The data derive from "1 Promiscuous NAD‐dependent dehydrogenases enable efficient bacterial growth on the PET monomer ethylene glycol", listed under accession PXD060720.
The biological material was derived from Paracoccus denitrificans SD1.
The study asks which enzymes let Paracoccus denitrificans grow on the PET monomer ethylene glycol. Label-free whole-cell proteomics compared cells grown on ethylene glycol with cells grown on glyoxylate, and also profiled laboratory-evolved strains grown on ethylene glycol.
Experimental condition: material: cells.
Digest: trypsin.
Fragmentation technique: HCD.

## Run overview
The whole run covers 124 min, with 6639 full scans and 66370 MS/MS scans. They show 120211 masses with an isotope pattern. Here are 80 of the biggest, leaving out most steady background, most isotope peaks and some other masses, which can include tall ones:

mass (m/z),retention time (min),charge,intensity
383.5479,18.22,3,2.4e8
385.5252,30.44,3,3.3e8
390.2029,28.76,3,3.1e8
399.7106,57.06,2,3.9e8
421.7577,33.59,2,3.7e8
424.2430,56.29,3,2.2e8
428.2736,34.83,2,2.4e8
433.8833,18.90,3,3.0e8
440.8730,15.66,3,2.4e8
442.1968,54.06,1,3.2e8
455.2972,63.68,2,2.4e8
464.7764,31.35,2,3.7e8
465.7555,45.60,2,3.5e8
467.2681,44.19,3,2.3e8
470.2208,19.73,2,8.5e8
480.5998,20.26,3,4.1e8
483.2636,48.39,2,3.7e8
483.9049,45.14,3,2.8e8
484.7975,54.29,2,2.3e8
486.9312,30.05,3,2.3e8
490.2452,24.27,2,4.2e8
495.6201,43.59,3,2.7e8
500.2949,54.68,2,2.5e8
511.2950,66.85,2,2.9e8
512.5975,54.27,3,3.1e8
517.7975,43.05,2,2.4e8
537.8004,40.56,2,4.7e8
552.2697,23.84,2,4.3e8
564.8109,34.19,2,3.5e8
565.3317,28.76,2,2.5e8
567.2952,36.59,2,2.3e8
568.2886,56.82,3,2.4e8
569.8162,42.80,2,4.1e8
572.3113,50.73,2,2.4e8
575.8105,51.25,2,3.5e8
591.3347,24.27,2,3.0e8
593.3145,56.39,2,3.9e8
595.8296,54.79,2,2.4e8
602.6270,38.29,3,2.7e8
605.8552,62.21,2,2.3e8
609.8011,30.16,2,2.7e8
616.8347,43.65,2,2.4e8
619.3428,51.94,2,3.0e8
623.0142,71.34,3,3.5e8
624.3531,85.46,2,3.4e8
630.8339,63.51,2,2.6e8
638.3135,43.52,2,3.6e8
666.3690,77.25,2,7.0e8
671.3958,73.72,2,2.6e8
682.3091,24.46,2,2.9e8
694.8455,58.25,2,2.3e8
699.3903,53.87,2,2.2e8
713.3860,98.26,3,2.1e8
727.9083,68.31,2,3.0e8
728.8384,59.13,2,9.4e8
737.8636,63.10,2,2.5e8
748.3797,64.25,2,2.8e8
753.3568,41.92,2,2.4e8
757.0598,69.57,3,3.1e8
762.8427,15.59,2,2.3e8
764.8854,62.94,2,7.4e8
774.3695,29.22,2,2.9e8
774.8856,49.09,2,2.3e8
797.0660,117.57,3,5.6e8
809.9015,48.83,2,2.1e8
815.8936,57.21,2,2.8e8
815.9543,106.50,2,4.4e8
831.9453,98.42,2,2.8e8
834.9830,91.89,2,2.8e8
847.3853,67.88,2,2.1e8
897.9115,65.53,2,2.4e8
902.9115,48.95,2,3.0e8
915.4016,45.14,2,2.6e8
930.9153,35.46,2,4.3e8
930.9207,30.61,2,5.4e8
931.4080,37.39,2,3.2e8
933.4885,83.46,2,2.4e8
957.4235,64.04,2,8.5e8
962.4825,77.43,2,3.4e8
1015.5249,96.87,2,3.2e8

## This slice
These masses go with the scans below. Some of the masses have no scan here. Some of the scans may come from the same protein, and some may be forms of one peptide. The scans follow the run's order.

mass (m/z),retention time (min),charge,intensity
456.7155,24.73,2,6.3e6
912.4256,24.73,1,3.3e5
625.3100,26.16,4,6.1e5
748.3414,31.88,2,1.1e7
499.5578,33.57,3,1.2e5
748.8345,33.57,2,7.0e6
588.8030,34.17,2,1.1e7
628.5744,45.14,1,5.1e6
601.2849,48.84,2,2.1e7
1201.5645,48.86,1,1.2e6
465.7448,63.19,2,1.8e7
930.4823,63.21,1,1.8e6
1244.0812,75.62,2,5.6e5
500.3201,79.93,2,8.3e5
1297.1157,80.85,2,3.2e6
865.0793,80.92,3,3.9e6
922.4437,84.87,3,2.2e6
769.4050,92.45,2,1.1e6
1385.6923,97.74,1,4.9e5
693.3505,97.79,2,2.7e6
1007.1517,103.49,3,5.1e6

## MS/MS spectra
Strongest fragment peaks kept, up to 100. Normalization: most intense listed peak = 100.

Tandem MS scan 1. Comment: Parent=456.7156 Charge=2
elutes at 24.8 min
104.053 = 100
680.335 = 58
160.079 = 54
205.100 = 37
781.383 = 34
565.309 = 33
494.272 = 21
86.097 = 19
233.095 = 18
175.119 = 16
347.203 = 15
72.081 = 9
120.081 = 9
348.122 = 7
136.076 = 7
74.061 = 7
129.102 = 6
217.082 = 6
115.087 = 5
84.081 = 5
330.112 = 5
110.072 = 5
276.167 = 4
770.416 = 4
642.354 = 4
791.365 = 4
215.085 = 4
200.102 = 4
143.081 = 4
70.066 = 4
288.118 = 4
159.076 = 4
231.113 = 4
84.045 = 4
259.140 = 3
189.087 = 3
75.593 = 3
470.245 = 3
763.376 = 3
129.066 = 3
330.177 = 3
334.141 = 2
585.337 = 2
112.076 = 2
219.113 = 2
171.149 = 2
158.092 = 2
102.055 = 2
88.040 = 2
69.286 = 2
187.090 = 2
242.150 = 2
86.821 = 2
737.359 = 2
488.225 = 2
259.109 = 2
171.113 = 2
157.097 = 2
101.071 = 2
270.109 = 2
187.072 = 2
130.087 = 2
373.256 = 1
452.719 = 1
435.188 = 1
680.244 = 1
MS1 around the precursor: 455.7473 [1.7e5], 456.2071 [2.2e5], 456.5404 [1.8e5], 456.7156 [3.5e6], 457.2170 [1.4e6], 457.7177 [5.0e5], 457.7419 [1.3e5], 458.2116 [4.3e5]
Sequence: MTDAFATR - 99%
What each peak is: 74.06 -> imm(T), 88.04 -> imm(D), 104.05 -> imm(M), 120.08 -> imm(F), 158.09 -> y1-17, 159.08 -> internal DA-28, 175.12 -> y1, 187.07 -> internal DA, 189.09 -> internal TD-28, 205.10 -> a2, 215.09 -> b2-18, 217.08 -> internal TD, 219.11 -> internal AF, 233.10 -> b2, 259.14 -> y2-17, 270.11 -> internal TDA-18, 276.17 -> y2, 288.12 -> internal TDA, 330.11 -> b3-18, 330.18 -> y3-17, 334.14 -> internal DAF, 347.20 -> y3, 348.12 -> b3, 435.19 -> internal TDAF, 494.27 -> y4, 565.31 -> y5, 680.34 -> y6, 763.38 -> y7-18, 781.38 -> y7

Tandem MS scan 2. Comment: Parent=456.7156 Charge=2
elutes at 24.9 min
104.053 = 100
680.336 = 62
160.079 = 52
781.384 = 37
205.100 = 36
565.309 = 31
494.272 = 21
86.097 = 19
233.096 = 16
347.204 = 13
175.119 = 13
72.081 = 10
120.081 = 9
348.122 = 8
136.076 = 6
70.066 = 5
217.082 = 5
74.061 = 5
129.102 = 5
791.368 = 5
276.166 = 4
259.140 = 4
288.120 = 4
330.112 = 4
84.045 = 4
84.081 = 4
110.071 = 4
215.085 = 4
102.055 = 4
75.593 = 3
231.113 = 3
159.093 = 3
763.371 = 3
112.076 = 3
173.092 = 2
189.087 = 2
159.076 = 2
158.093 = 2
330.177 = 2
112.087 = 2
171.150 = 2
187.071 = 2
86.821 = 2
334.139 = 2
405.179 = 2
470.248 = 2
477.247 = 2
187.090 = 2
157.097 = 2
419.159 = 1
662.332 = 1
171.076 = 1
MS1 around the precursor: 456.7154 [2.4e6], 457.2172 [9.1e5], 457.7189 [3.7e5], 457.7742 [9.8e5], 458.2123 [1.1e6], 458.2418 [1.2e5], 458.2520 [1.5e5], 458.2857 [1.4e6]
Same precursor as scan 1 and at about the same time. The peaks in common include that scan's b3, y1, y2, y3, y4, y5, y6 and y7.
Sequence: MTDAFATR - 99%
What each peak is: 74.06 -> imm(T), 104.05 -> imm(M), 112.09 -> imm(R-17), 120.08 -> imm(F), 158.09 -> y1-17, 159.08 -> internal DA-28, 173.09 -> internal AT, 175.12 -> y1, 187.07 -> internal DA, 189.09 -> internal TD-28, 205.10 -> a2, 215.09 -> b2-18, 217.08 -> internal TD, 233.10 -> b2, 259.14 -> y2-17, 276.17 -> y2, 288.12 -> internal TDA, 330.11 -> b3-18, 330.18 -> y3-17, 334.14 -> internal DAF, 347.20 -> y3, 348.12 -> b3, 405.18 -> internal DAFA, 419.16 -> b4, 477.25 -> y4-17, 494.27 -> y4, 565.31 -> y5, 680.34 -> y6, 763.37 -> y7-18, 781.38 -> y7

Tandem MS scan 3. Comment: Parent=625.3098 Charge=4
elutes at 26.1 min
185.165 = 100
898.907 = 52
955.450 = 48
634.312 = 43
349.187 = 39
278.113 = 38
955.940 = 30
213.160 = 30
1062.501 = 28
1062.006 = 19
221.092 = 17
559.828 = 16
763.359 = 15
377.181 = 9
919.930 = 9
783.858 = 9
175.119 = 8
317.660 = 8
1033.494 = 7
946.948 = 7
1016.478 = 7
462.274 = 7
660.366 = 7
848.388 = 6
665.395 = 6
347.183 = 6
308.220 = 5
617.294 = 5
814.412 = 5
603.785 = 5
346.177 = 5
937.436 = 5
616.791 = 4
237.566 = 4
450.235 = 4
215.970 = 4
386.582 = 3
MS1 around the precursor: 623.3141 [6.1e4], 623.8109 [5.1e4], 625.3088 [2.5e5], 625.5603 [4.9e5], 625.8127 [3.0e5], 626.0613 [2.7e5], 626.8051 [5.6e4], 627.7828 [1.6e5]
Sequence: no confident match

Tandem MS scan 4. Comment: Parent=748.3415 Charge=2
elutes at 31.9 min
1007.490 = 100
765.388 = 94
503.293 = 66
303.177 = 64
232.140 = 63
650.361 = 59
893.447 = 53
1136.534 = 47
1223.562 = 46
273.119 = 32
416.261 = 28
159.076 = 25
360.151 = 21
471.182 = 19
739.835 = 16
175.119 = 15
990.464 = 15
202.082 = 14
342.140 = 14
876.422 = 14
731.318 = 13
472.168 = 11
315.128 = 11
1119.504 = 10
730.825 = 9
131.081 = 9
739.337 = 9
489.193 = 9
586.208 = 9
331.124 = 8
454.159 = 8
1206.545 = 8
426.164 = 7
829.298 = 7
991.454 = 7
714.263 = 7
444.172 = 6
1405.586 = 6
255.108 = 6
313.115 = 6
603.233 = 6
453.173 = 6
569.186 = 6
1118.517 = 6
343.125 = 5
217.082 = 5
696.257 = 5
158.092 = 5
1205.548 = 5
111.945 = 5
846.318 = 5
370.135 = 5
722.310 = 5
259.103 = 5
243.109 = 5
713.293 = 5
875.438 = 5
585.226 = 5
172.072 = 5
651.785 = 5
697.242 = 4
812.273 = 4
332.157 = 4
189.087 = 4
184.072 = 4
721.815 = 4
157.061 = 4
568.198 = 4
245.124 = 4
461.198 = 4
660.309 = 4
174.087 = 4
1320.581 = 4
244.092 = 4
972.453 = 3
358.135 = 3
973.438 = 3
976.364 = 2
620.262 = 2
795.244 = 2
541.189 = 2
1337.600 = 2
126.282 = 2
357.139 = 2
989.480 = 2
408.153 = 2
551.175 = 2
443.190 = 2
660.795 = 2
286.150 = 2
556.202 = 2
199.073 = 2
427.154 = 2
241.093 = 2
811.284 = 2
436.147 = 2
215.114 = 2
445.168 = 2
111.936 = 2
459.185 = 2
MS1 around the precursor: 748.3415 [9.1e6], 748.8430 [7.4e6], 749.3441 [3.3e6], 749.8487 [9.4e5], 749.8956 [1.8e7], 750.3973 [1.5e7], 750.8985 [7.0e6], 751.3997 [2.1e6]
Sequence: TGNSENQDFSLAGR - 99%
What each peak is: 131.08 -> a2, 158.09 -> y1-17, 159.08 -> b2, 172.07 -> internal GN, 174.09 -> internal NS-28, 175.12 -> y1, 184.07 -> internal NS-18, 189.09 -> internal SE-28, 199.07 -> internal SE-18, 202.08 -> internal NS, 215.11 -> y2-17, 217.08 -> internal SE, 232.14 -> y2, 241.09 -> internal GNS-18, 243.11 -> internal NQ, 244.09 -> internal EN, 245.12 -> a3, 255.11 -> b3-18, 259.10 -> internal GNS, 273.12 -> b3, 286.15 -> y3-17, 303.18 -> y3, 313.12 -> internal NSE-18, 331.12 -> internal NSE, 332.16 -> a4, 342.14 -> b4-18, 343.13 -> b4-17, 358.14 -> internal NQD, 360.15 -> b4, 416.26 -> y4, 445.17 -> internal NSEN, 459.19 -> internal SENQ, 461.20 -> a5, 471.18 -> b5-18, 472.17 -> b5-17, 489.19 -> b5, 503.29 -> y5, 585.23 -> b6-18, 586.21 -> b6-17, 603.23 -> b6, 650.36 -> y6, 660.80 -> y12-17^2, 714.26 -> b7-17, 739.34 -> parent-18^2, 739.84 -> parent-17^2, 765.39 -> y7, 829.30 -> b8-17, 846.32 -> b8, 875.44 -> y8-18, 876.42 -> y8-17, 893.45 -> y8, 976.36 -> b9-17, 989.48 -> y9-18, 990.46 -> y9-17, 1007.49 -> y9, 1118.52 -> y10-18, 1119.50 -> y10-17, 1136.53 -> y10, 1205.55 -> y11-18, 1206.55 -> y11-17, 1223.56 -> y11, 1320.58 -> y12-17, 1337.60 -> y12

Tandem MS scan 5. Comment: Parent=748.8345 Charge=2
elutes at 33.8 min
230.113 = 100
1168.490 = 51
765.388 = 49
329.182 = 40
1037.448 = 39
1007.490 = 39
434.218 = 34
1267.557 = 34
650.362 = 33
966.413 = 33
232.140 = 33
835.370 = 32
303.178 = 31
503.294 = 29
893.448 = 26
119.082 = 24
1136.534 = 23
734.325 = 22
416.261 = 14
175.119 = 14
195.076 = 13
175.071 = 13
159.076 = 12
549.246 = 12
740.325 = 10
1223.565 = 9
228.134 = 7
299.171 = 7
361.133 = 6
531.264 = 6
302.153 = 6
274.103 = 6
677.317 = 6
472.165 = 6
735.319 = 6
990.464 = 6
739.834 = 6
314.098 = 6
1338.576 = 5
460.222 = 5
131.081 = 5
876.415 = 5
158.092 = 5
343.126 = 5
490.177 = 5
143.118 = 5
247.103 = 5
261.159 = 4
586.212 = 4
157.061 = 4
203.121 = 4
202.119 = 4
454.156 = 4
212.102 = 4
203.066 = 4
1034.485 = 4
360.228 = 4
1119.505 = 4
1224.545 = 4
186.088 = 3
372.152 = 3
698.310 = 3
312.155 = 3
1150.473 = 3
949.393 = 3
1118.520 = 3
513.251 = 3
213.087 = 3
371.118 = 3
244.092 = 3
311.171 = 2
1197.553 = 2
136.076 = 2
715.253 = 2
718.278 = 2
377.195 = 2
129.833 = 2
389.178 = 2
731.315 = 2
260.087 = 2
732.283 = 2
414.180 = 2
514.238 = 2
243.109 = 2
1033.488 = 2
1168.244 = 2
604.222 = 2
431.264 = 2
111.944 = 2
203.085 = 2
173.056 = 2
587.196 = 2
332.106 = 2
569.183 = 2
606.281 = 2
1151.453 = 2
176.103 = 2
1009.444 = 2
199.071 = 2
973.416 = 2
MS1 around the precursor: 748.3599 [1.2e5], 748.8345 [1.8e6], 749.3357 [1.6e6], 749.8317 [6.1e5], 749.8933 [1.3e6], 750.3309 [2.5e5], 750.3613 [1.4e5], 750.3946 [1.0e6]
Compared with scan 4, the neutral mass is about 0.99 Da heavier. The peaks in common include that scan's y4, y5, y6, y7, y8, y9, y10 and y11. Moved by the same mass: that scan's b3 to 274.10, b4 to 361.13, b5 to 490.18, b6 to 604.22.
Sequence: TGN(+0.98)SENQDFSLAGR - 99%
What each peak is: 131.08 -> a2, 158.09 -> y1-17, 159.08 -> b2, 175.12 -> y1, 232.14 -> y2, 260.09 -> internal GN(+0.98)S, 274.10 -> b3, 303.18 -> y3, 314.10 -> internal N(+0.98)SE-18, 329.18 -> internal SLAG, 332.11 -> internal N(+0.98)SE, 343.13 -> b4-18, 361.13 -> b4, 372.15 -> internal ENQ, 416.26 -> y4, 472.17 -> b5-18, 490.18 -> b5, 503.29 -> y5, 586.21 -> b6-18, 587.20 -> b6-17, 604.22 -> b6, 650.36 -> y6, 698.31 -> y13^2, 715.25 -> b7-17, 732.28 -> b7, 739.83 -> parent-18^2, 740.33 -> parent-17^2, 765.39 -> y7, 876.42 -> y8-17, 893.45 -> y8, 990.46 -> y9-17, 1007.49 -> y9, 1118.52 -> y10-18, 1119.51 -> y10-17, 1136.53 -> y10, 1223.57 -> y11

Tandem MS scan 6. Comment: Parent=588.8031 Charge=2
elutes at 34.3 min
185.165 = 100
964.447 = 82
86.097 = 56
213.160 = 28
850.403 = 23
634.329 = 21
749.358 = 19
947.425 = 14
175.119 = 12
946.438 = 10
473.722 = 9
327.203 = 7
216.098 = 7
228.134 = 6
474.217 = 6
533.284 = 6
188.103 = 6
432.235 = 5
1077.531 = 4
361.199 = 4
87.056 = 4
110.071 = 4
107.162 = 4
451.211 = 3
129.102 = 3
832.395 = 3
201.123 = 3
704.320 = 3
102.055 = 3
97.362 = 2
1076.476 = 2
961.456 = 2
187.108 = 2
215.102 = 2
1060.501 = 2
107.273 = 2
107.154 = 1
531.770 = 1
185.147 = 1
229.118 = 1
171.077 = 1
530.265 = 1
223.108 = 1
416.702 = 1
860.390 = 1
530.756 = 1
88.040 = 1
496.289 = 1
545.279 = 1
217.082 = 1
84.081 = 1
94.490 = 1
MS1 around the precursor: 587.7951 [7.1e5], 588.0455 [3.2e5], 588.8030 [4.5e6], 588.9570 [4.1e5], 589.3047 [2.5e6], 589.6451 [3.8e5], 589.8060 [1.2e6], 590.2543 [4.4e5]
Sequence: VINTDTTAWR - 99%
What each peak is: 86.10 -> imm(L/I), 87.06 -> imm(N), 88.04 -> imm(D), 175.12 -> y1, 185.17 -> a2, 188.10 -> internal NT-28, 213.16 -> b2, 216.10 -> internal NT, 217.08 -> internal TD, 228.13 -> internal IN, 327.20 -> b3, 361.20 -> y2, 416.70 -> y7-18^2, 432.24 -> y3, 473.72 -> y8-18^2, 474.22 -> y8-17^2, 530.27 -> y9-18^2, 530.76 -> y9-17^2, 533.28 -> y4, 634.33 -> y5, 749.36 -> y6, 832.40 -> y7-18, 850.40 -> y7, 946.44 -> y8-18, 947.43 -> y8-17, 964.45 -> y8, 1060.50 -> y9-17, 1077.53 -> y9

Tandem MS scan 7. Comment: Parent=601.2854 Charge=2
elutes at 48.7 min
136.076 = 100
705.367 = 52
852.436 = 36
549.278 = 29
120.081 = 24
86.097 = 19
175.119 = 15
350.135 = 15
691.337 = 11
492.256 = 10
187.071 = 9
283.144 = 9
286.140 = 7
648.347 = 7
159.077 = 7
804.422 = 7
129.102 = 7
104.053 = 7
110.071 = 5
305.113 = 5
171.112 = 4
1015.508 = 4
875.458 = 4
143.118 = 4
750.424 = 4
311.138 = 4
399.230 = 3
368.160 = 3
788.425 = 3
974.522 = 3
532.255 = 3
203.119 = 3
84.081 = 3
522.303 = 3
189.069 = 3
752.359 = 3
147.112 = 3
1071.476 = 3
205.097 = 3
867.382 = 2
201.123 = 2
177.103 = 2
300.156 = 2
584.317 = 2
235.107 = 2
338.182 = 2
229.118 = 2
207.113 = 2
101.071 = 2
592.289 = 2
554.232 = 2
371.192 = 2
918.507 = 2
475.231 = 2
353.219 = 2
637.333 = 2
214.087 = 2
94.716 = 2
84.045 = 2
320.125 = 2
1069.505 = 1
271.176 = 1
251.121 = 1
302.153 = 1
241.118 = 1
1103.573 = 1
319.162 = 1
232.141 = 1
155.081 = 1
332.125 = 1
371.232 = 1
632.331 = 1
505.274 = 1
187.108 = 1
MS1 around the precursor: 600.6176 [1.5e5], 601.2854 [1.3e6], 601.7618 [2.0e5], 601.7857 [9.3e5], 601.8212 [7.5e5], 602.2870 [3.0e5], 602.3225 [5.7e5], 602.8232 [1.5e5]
Sequence: DAYFGVGPGYR - 99%
What each peak is: 120.08 -> imm(F), 136.08 -> imm(Y), 155.08 -> internal GP, 159.08 -> a2, 175.12 -> y1, 177.10 -> internal FG-28, 187.07 -> b2, 205.10 -> internal FG, 207.11 -> internal AY-28, 235.11 -> internal AY, 283.14 -> internal YF-28, 311.14 -> internal YF, 332.13 -> b3-18, 338.18 -> y2, 350.14 -> b3, 368.16 -> internal YFG, 475.23 -> y4-17, 492.26 -> y4, 532.26 -> y5-17, 549.28 -> y5, 648.35 -> y6, 705.37 -> y7, 852.44 -> y8, 1015.51 -> y9, 1069.51 -> y10-17
Probably co-isolated: LDGLLGEATASR/2 at m/z 601.82, with 229.12 -> b2, 286.14 -> b3, 505.27 -> y5, 691.34 -> y7, 804.42 -> y8, 974.52 -> y10

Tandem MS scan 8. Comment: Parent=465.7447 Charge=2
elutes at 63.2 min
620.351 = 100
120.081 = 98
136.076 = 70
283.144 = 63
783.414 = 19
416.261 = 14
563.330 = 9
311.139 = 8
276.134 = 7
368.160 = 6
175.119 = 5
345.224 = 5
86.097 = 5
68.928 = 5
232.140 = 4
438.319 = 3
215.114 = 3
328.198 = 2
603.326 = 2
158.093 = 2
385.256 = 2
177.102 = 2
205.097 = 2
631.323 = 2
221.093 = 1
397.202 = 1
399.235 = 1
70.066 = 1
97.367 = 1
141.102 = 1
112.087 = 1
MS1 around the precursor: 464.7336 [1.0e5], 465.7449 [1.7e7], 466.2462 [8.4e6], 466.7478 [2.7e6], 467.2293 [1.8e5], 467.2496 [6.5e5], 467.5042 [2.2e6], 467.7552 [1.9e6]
Sequence: FYGFALGR - 99%
What each peak is: 86.10 -> imm(L/I), 112.09 -> imm(R-17), 120.08 -> imm(F), 136.08 -> imm(Y), 158.09 -> y1-17, 175.12 -> y1, 177.10 -> internal GF-28, 205.10 -> internal GF, 215.11 -> y2-17, 221.09 -> internal YG, 232.14 -> y2, 276.13 -> internal GFA, 283.14 -> a2, 311.14 -> b2, 328.20 -> y3-17, 345.22 -> y3, 368.16 -> b3, 399.24 -> y4-17, 416.26 -> y4, 563.33 -> y5, 603.33 -> y6-17, 620.35 -> y6, 783.41 -> y7

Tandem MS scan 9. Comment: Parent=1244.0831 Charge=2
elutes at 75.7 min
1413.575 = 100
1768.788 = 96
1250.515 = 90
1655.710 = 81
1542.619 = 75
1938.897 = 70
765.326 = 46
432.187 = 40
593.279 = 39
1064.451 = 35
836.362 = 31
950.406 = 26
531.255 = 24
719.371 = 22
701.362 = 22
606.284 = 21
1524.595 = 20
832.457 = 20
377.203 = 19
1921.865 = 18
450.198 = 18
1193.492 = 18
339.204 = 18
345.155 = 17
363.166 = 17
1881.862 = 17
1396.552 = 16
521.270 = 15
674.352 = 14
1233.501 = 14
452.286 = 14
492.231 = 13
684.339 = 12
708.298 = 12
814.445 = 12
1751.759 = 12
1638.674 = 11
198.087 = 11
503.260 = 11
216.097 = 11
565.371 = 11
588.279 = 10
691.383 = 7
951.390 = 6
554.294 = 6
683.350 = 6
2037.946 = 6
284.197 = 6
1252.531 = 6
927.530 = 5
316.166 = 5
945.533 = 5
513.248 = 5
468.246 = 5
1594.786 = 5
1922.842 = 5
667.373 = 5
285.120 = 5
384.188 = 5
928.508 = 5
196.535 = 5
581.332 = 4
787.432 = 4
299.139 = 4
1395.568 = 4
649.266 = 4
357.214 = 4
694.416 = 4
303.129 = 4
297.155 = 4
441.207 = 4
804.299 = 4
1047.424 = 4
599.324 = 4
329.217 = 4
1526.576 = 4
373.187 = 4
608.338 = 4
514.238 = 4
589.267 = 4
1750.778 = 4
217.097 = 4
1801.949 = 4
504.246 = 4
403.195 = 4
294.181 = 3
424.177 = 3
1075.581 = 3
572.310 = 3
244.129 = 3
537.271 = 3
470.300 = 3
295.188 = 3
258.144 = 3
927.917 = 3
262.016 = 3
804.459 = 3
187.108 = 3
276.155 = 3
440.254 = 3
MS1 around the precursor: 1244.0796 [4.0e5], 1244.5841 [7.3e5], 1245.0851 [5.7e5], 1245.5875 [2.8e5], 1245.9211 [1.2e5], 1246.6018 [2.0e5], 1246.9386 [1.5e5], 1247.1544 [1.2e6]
Sequence: FSQSVGILLEYGENNAGDTDTEK - 99%
What each peak is: 187.11 -> internal SV, 198.09 -> internal SQ-18, 216.10 -> internal SQ, 217.10 -> b2-18, 244.13 -> internal SVG, 258.14 -> y2-18, 276.16 -> y2, 284.20 -> internal GIL, 285.12 -> internal SQS-18, 303.13 -> internal SQS, 345.16 -> b3-18, 357.21 -> internal SVGI, 363.17 -> b3, 377.20 -> y3, 432.19 -> b4-18, 450.20 -> b4, 492.23 -> y4, 531.26 -> b5-18, 588.28 -> b6-18, 589.27 -> b6-17, 593.28 -> y5, 606.28 -> b6, 701.36 -> b7-18, 708.30 -> y6, 719.37 -> b7, 765.33 -> y7, 804.46 -> a8, 814.45 -> b8-18, 832.46 -> b8, 836.36 -> y8, 927.53 -> b9-18, 928.51 -> b9-17, 945.53 -> b9, 950.41 -> y9, 1047.42 -> y10-17, 1064.45 -> y10, 1193.49 -> y11, 1250.52 -> y12, 1395.57 -> y13-18, 1396.55 -> y13-17, 1413.58 -> y13, 1524.60 -> y14-18, 1542.62 -> y14, 1638.67 -> y15-17, 1655.71 -> y15, 1750.78 -> y16-18, 1751.76 -> y16-17, 1768.79 -> y16, 1881.86 -> y17, 1921.87 -> y18-17, 1938.90 -> y18, 2037.95 -> y19

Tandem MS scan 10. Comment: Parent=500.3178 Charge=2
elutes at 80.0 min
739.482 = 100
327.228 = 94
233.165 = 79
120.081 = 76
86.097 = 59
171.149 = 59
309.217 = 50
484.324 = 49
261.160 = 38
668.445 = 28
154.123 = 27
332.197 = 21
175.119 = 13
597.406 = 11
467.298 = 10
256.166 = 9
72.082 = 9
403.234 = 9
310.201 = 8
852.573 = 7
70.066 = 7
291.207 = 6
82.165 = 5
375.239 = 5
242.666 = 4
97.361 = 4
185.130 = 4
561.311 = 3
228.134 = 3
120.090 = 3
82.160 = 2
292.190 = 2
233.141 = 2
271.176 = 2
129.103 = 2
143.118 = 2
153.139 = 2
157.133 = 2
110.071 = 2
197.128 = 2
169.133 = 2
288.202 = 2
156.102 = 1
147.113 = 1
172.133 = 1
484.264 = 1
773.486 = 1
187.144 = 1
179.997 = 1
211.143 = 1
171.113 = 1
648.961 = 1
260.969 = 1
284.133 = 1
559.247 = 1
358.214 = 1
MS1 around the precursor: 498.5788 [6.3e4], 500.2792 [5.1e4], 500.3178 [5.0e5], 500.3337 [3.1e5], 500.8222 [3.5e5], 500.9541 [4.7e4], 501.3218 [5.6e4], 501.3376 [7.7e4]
Sequence: FLAAIPVLR - 90%
What each peak is: 70.07 -> imm(P), 72.08 -> imm(V), 86.10 -> imm(L/I), 120.08 -> imm(F), 157.13 -> internal LA-28, 169.13 -> internal PV-28, 175.12 -> y1, 185.13 -> internal LA, 197.13 -> internal PV, 211.14 -> internal IP, 233.17 -> a2, 242.67 -> y4^2, 256.17 -> internal LAA, 261.16 -> b2, 271.18 -> y2-17, 288.20 -> y2, 332.20 -> b3, 375.24 -> a4, 403.23 -> b4, 467.30 -> y4-17, 484.32 -> y4, 597.41 -> y5, 668.45 -> y6, 739.48 -> y7, 852.57 -> y8

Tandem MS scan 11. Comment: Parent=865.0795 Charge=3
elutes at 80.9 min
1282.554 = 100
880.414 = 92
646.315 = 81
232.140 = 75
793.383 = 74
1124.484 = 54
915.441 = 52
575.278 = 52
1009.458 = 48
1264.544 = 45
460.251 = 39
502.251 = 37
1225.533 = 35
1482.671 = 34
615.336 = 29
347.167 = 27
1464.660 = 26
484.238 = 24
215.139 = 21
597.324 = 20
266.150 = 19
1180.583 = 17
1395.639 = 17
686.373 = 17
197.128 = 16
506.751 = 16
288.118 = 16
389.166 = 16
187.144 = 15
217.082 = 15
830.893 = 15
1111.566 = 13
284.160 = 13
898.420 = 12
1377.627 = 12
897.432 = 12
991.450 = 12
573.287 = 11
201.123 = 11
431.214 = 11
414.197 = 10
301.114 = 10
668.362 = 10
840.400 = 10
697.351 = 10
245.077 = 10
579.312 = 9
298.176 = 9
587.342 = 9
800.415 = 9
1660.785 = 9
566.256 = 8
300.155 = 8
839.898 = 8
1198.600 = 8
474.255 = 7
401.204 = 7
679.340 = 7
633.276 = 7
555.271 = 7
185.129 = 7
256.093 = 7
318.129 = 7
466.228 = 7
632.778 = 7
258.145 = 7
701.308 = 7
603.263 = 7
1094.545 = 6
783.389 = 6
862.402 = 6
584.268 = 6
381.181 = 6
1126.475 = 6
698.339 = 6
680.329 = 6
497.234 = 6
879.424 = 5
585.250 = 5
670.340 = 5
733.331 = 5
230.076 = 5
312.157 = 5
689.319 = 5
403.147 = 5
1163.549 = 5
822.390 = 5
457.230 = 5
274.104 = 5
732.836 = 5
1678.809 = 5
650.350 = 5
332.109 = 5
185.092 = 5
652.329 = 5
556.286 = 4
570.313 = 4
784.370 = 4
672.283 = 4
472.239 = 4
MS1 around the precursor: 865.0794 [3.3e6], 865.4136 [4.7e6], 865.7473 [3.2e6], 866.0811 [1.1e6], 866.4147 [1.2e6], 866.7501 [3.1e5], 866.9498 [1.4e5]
Sequence: LTTDALANDPVSLGTDESFADLDGR - 99%
What each peak is: 185.13 -> internal AL, 187.14 -> a2, 197.13 -> b2-18, 201.12 -> internal SL, 215.14 -> b2, 217.08 -> internal TD, 230.08 -> internal ND, 232.14 -> y2, 245.08 -> internal DE, 256.09 -> internal GTD-18, 258.15 -> internal SLG, 266.15 -> internal PVS-18, 274.10 -> internal GTD, 284.16 -> internal PVS, 288.12 -> internal TDA, 298.18 -> b3-18, 300.16 -> internal DAL, 301.11 -> internal AND, 312.16 -> internal DPV, 318.13 -> internal TTD, 332.11 -> internal DES, 347.17 -> y3, 389.17 -> internal TTDA, 401.20 -> internal TDAL, 403.15 -> internal GTDE, 414.20 -> internal LAND, 431.21 -> b4, 460.25 -> y4, 474.26 -> a5, 484.24 -> b5-18, 502.25 -> b5, 575.28 -> y5, 587.34 -> a6, 597.32 -> b6-18, 615.34 -> b6, 632.78 -> y12-18^2, 633.28 -> y12-18^2+i, 646.32 -> y6, 668.36 -> b7-18, 686.37 -> b7, 689.32 -> y13-18^2, 732.84 -> y14-18^2, 733.33 -> y14-17^2, 783.39 -> b8-17, 793.38 -> y7, 800.42 -> b8, 830.89 -> y16-18^2, 839.90 -> y16^2, 840.40 -> y16^2+i, 862.40 -> y8-18, 880.41 -> y8, 897.43 -> b9-18, 898.42 -> b9-17, 915.44 -> b9, 991.45 -> y9-18, 1009.46 -> y9, 1094.55 -> b11-17, 1111.57 -> b11, 1124.48 -> y10, 1180.58 -> b12-18, 1198.60 -> b12, 1225.53 -> y11, 1264.54 -> y12-18, 1282.55 -> y12, 1377.63 -> y13-18, 1395.64 -> y13, 1464.66 -> y14-18, 1482.67 -> y14, 1660.79 -> y16-18

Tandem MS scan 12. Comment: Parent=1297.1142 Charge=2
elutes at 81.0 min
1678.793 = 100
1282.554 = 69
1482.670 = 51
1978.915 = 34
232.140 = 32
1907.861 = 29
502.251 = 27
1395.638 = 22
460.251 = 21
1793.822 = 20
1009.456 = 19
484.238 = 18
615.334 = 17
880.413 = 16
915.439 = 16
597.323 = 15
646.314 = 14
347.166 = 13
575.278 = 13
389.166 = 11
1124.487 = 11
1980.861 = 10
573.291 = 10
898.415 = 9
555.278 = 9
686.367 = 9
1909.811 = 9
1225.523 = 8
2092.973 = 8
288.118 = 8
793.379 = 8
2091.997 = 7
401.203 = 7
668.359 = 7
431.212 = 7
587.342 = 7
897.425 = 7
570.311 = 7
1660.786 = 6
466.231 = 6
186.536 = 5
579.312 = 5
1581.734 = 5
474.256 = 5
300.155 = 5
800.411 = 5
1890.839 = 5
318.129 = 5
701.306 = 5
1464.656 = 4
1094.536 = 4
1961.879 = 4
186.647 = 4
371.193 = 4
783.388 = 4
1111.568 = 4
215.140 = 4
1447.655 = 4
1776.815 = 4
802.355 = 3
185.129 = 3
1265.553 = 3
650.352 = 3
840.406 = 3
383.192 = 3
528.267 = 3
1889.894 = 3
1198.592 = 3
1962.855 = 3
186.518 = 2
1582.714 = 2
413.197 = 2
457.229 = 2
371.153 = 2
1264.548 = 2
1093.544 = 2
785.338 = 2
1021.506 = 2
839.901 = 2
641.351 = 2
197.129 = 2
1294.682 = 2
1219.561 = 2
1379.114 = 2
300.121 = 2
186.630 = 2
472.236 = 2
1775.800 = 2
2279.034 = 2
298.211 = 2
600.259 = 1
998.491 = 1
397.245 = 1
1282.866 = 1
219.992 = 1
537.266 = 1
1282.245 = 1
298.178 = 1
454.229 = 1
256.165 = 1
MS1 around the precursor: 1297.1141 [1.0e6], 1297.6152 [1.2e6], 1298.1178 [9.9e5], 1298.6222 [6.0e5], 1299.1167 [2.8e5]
Same neutral mass as scan 11, in a different charge state and at about the same time. Shared peaks include scan 11's y8, y9, y10, y11, y12, y13, y14 and y16^2.
Sequence: LTTDALANDPVSLGTDESFADLDGR - 99%
What each peak is: 185.13 -> internal AL, 197.13 -> b2-18, 215.14 -> b2, 232.14 -> y2, 256.17 -> internal ALA, 288.12 -> internal TDA, 298.18 -> b3-18, 300.12 -> internal TTD-18, 300.16 -> internal DAL, 318.13 -> internal TTD, 347.17 -> y3, 371.19 -> internal DALA, 389.17 -> internal TTDA, 397.25 -> internal PVSL, 401.20 -> internal TDAL, 413.20 -> b4-18, 431.21 -> b4, 460.25 -> y4, 474.26 -> a5, 484.24 -> b5-18, 502.25 -> b5, 575.28 -> y5, 587.34 -> a6, 597.32 -> b6-18, 615.33 -> b6, 646.31 -> y6, 668.36 -> b7-18, 686.37 -> b7, 783.39 -> b8-17, 793.38 -> y7, 800.41 -> b8, 839.90 -> y16^2, 840.41 -> y16^2+i, 880.41 -> y8, 897.43 -> y17^2, 898.42 -> b9-17, 915.44 -> b9, 1009.46 -> y9, 1093.54 -> b11-18, 1094.54 -> b11-17, 1111.57 -> b11, 1124.49 -> y10, 1198.59 -> b12, 1225.52 -> y11, 1264.55 -> y12-18, 1282.55 -> y12, 1395.64 -> y13, 1464.66 -> y14-18, 1482.67 -> y14, 1581.73 -> y15, 1660.79 -> y16-18, 1678.79 -> y16, 1775.80 -> y17-18, 1776.82 -> y17-17, 1793.82 -> y17, 1890.84 -> y18-17, 1907.86 -> y18, 1961.88 -> y19-17, 1978.92 -> y19, 2092.00 -> y20

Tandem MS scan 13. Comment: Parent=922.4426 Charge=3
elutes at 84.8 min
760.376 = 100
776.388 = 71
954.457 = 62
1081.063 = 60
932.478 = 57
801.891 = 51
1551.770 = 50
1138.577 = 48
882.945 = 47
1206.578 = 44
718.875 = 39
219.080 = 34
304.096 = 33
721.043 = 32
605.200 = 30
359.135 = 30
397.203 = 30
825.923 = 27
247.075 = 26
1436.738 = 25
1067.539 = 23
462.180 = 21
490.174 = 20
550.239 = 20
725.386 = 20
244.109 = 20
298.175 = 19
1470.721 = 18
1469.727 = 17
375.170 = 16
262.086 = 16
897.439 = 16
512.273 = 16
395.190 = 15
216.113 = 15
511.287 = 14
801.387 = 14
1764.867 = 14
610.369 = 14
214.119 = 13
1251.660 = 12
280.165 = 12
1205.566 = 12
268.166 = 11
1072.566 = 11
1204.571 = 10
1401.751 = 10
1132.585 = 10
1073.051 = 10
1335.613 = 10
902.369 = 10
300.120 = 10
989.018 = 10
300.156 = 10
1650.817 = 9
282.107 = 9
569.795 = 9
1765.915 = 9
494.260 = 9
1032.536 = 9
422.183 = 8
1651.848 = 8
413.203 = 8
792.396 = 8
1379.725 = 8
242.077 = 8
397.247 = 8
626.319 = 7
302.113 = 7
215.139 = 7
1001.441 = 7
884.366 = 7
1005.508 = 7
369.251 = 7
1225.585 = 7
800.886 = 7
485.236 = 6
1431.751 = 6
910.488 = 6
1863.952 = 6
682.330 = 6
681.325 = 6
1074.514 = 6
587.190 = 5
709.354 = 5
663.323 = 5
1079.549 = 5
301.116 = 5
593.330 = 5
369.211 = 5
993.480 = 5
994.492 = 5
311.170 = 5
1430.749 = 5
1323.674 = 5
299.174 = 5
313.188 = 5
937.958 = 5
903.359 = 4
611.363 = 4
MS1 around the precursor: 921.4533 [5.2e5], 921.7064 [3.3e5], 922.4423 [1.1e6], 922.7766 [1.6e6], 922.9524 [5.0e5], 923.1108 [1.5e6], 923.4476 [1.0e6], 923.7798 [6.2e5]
Sequence: none found

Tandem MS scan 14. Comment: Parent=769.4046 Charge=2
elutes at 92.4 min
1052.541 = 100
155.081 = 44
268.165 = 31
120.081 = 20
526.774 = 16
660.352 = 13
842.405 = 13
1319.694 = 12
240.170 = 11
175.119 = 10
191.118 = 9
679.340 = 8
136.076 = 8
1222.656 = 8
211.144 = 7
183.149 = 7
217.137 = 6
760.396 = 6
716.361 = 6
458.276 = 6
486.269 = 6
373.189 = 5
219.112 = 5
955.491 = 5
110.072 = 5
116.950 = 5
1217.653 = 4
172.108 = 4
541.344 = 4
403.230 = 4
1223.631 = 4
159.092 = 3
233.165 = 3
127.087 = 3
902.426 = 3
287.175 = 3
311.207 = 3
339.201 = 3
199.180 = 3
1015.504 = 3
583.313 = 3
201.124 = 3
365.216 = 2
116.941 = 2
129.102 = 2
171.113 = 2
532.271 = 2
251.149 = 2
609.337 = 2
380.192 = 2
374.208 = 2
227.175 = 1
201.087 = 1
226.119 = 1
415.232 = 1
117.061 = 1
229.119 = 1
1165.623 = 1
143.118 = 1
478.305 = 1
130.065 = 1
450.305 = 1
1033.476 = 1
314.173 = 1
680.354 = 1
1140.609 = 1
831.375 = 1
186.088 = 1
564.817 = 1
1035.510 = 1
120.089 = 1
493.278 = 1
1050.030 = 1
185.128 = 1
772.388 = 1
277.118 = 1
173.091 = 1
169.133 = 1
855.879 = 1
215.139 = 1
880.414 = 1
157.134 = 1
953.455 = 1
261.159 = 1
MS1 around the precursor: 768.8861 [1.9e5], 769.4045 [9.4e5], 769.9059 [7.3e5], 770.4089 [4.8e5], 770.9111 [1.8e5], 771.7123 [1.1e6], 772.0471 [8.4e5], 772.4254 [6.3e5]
Sequence: FAPGLPLYFEVER - 99%
What each peak is: 120.08 -> imm(F), 127.09 -> internal PG-28, 136.08 -> imm(Y), 143.12 -> internal GL-28, 155.08 -> internal PG, 171.11 -> internal GL, 175.12 -> y1, 183.15 -> internal LP-28, 191.12 -> a2, 201.12 -> internal EV-28, 211.14 -> internal LP, 219.11 -> b2, 226.12 -> internal APG, 229.12 -> internal EV, 268.17 -> internal PGL, 277.12 -> internal FE, 339.20 -> internal APGL, 365.22 -> internal PGLP, 373.19 -> b4, 374.21 -> internal PLY, 403.23 -> y3, 458.28 -> a5, 478.31 -> internal PGLPL, 486.27 -> b5, 526.77 -> y8^2, 532.27 -> y4, 660.35 -> y11^2, 679.34 -> y5, 760.40 -> parent-18^2, 842.41 -> y6, 955.49 -> y7, 1035.51 -> y8-17, 1052.54 -> y8, 1165.62 -> y9, 1222.66 -> y10, 1319.69 -> y11

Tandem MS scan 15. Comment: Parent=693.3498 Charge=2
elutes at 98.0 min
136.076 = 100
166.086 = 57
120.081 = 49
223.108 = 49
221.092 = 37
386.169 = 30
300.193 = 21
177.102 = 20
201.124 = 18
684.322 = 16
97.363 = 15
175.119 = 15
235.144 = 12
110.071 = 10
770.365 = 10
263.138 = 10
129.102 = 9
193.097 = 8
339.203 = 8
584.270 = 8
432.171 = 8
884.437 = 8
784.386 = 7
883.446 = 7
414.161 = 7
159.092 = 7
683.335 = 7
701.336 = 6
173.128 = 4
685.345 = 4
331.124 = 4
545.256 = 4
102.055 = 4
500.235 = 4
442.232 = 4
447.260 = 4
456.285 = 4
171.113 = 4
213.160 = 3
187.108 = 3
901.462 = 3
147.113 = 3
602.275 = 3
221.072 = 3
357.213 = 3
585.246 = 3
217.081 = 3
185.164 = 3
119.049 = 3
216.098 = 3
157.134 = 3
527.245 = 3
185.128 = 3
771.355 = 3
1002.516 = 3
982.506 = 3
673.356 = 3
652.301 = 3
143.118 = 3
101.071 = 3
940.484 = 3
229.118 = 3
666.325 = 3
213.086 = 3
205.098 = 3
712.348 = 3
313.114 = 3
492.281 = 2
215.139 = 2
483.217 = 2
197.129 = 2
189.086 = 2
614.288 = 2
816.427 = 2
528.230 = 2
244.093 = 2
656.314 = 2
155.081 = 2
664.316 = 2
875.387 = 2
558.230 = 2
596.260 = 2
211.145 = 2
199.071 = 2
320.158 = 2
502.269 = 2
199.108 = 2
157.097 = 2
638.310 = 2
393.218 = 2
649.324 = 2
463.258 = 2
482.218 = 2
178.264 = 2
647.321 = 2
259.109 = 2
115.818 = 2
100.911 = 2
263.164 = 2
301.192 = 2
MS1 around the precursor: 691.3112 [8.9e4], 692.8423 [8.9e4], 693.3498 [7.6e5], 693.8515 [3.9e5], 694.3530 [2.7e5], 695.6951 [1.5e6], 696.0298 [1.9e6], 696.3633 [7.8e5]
Sequence: TDNTLGVSLVYGF - 99%
What each peak is: 120.08 -> imm(F), 129.10 -> internal GV-28, 136.08 -> imm(Y), 143.12 -> internal LG-28, 157.10 -> internal GV, 166.09 -> y1, 171.11 -> internal LG, 173.13 -> internal SL-28, 185.16 -> internal LV-28, 187.11 -> internal VS, 189.09 -> a2, 193.10 -> internal YG-28, 197.13 -> internal TL-18, 199.07 -> b2-18, 201.12 -> internal SL, 205.10 -> y2-18, 213.16 -> internal LV, 215.14 -> internal TL, 216.10 -> internal NT, 217.08 -> b2, 221.09 -> internal YG, 223.11 -> y2, 235.14 -> internal VY-28, 263.14 -> internal VY, 300.19 -> internal VSL, 313.11 -> b3-18, 320.16 -> internal VYG, 331.12 -> b3, 357.21 -> internal LGVS, 386.17 -> y3, 414.16 -> b4-18, 432.17 -> b4, 527.25 -> b5-18, 528.23 -> b5-17, 545.26 -> b5, 584.27 -> b6-18, 585.25 -> b6-17, 602.28 -> b6, 683.34 -> b7-18, 684.32 -> b7-17, 685.35 -> y6, 701.34 -> b7, 770.37 -> b8-18, 771.36 -> b8-17, 883.45 -> b9-18, 884.44 -> b9-17, 901.46 -> b9, 982.51 -> b10-18

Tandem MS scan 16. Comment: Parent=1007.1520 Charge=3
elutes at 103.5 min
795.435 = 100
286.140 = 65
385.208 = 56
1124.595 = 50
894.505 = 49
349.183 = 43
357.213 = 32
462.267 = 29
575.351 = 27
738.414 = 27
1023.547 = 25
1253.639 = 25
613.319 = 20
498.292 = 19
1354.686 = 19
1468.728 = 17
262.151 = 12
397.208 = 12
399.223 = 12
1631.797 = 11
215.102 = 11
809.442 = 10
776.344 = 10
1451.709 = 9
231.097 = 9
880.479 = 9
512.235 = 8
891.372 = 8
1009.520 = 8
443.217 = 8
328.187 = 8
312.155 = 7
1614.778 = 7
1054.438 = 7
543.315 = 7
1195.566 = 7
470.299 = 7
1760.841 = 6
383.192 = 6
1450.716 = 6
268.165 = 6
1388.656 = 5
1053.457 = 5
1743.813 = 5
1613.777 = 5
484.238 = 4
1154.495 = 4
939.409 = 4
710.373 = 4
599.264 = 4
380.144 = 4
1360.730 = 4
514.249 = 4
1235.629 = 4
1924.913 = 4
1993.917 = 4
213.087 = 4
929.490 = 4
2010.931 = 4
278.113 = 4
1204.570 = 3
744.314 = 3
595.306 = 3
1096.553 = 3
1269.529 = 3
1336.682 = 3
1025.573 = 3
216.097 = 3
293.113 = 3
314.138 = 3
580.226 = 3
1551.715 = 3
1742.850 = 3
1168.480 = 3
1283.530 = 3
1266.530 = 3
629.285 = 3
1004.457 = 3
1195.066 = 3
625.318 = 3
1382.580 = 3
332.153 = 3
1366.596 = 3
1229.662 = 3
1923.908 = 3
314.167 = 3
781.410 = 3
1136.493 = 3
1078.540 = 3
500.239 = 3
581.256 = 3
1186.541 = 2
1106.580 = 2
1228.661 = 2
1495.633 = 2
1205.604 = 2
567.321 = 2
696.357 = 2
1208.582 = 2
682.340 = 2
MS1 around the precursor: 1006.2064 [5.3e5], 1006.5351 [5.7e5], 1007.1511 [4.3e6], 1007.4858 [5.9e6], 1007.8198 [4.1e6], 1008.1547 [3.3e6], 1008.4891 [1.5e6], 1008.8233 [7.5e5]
Sequence: AVDVIDPVAESYEYNTETEVGYLLSSR - 99%
What each peak is: 213.09 -> internal DP, 215.10 -> internal VD, 216.10 -> internal NT, 231.10 -> internal TE, 262.15 -> y2, 268.17 -> internal PVA, 278.11 -> internal YN, 286.14 -> b3, 293.11 -> internal YE, 312.16 -> internal DPV, 328.19 -> internal DVI, 332.15 -> y3-17, 349.18 -> y3, 357.21 -> a4, 380.14 -> internal ESY, 383.19 -> internal DPVA, 385.21 -> b4, 397.21 -> internal PVAE, 443.22 -> internal DVID, 462.27 -> y4, 470.30 -> a5, 484.24 -> internal PVAES, 498.29 -> b5, 575.35 -> y5, 595.31 -> b6-18, 613.32 -> b6, 710.37 -> b7, 738.41 -> y6, 795.44 -> y7, 809.44 -> b8, 880.48 -> b9, 894.51 -> y8, 1009.52 -> b10, 1023.55 -> y9, 1078.54 -> b11-18, 1096.55 -> b11, 1106.58 -> y10-18, 1124.60 -> y10, 1195.07 -> y21-18^2, 1195.57 -> y21-17^2, 1235.63 -> y11-18, 1253.64 -> y11, 1336.68 -> y12-18, 1354.69 -> y12, 1388.66 -> b13, 1450.72 -> y13-18, 1451.71 -> y13-17, 1468.73 -> y13, 1551.72 -> b14, 1613.78 -> y14-18, 1614.78 -> y14-17, 1631.80 -> y14, 1743.81 -> y15-17, 1760.84 -> y15, 1923.91 -> y16, 1924.91 -> y16+i, 1993.92 -> y17-17, 2010.93 -> y17

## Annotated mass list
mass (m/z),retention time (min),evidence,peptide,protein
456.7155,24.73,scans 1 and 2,MTDAFATR,DUF481 domain-containing protein (A1B2A7)
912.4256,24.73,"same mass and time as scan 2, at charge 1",MTDAFATR,DUF481 domain-containing protein (A1B2A7)
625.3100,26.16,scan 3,unknown,-
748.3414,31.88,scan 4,TGNSENQDFSLAGR,DUF481 domain-containing protein (A1B2A7)
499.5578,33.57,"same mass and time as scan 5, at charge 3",TGN(+0.98)SENQDFSLAGR,DUF481 domain-containing protein (A1B2A7)
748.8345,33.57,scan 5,TGN(+0.98)SENQDFSLAGR,DUF481 domain-containing protein (A1B2A7)
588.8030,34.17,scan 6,VINTDTTAWR,DUF481 domain-containing protein (A1B2A7)
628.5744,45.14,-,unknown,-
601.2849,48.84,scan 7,DAYFGVGPGYR,DUF481 domain-containing protein (A1B2A7)
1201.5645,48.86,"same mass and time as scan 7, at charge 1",DAYFGVGPGYR,DUF481 domain-containing protein (A1B2A7)
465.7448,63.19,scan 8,FYGFALGR,DUF481 domain-containing protein (A1B2A7)
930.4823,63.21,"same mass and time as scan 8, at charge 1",FYGFALGR,DUF481 domain-containing protein (A1B2A7)
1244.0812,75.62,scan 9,FSQSVGILLEYGENNAGDTDTEK,DUF481 domain-containing protein (A1B2A7)
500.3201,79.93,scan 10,FLAAIPVLR,Glyoxalase/bleomycin resistance protein/dioxygenase (A1B8T5)
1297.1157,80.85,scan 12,LTTDALANDPVSLGTDESFADLDGR,DUF481 domain-containing protein (A1B2A7)
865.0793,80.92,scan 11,LTTDALANDPVSLGTDESFADLDGR,DUF481 domain-containing protein (A1B2A7)
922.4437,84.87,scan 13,unknown,-
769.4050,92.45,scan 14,FAPGLPLYFEVER,Glyoxalase/bleomycin resistance protein/dioxygenase (A1B8T5)
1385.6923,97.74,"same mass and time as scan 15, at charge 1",TDNTLGVSLVYGF,DUF481 domain-containing protein (A1B2A7)
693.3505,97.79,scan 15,TDNTLGVSLVYGF,DUF481 domain-containing protein (A1B2A7)
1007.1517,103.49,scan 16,AVDVIDPVAESYEYNTETEVGYLLSSR,DUF481 domain-containing protein (A1B2A7)

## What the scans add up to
- Scans 1, 2, 4, 5, 6, 7, 8, 9, 11, 12, 15 and 16: 9 peptides of DUF481 domain-containing protein (Pden_1551, A1B2A7). These scans cover residues 84-97, 105-127, 142-174, 178-198, 210-236, 272-279 and 294-306 of its 306 residues.
- Scans 10 and 14: 2 peptides of Glyoxalase/bleomycin resistance protein/dioxygenase (Pden_3863, A1B8T5). These scans cover residues 9-17 and 42-54 of its 128 residues.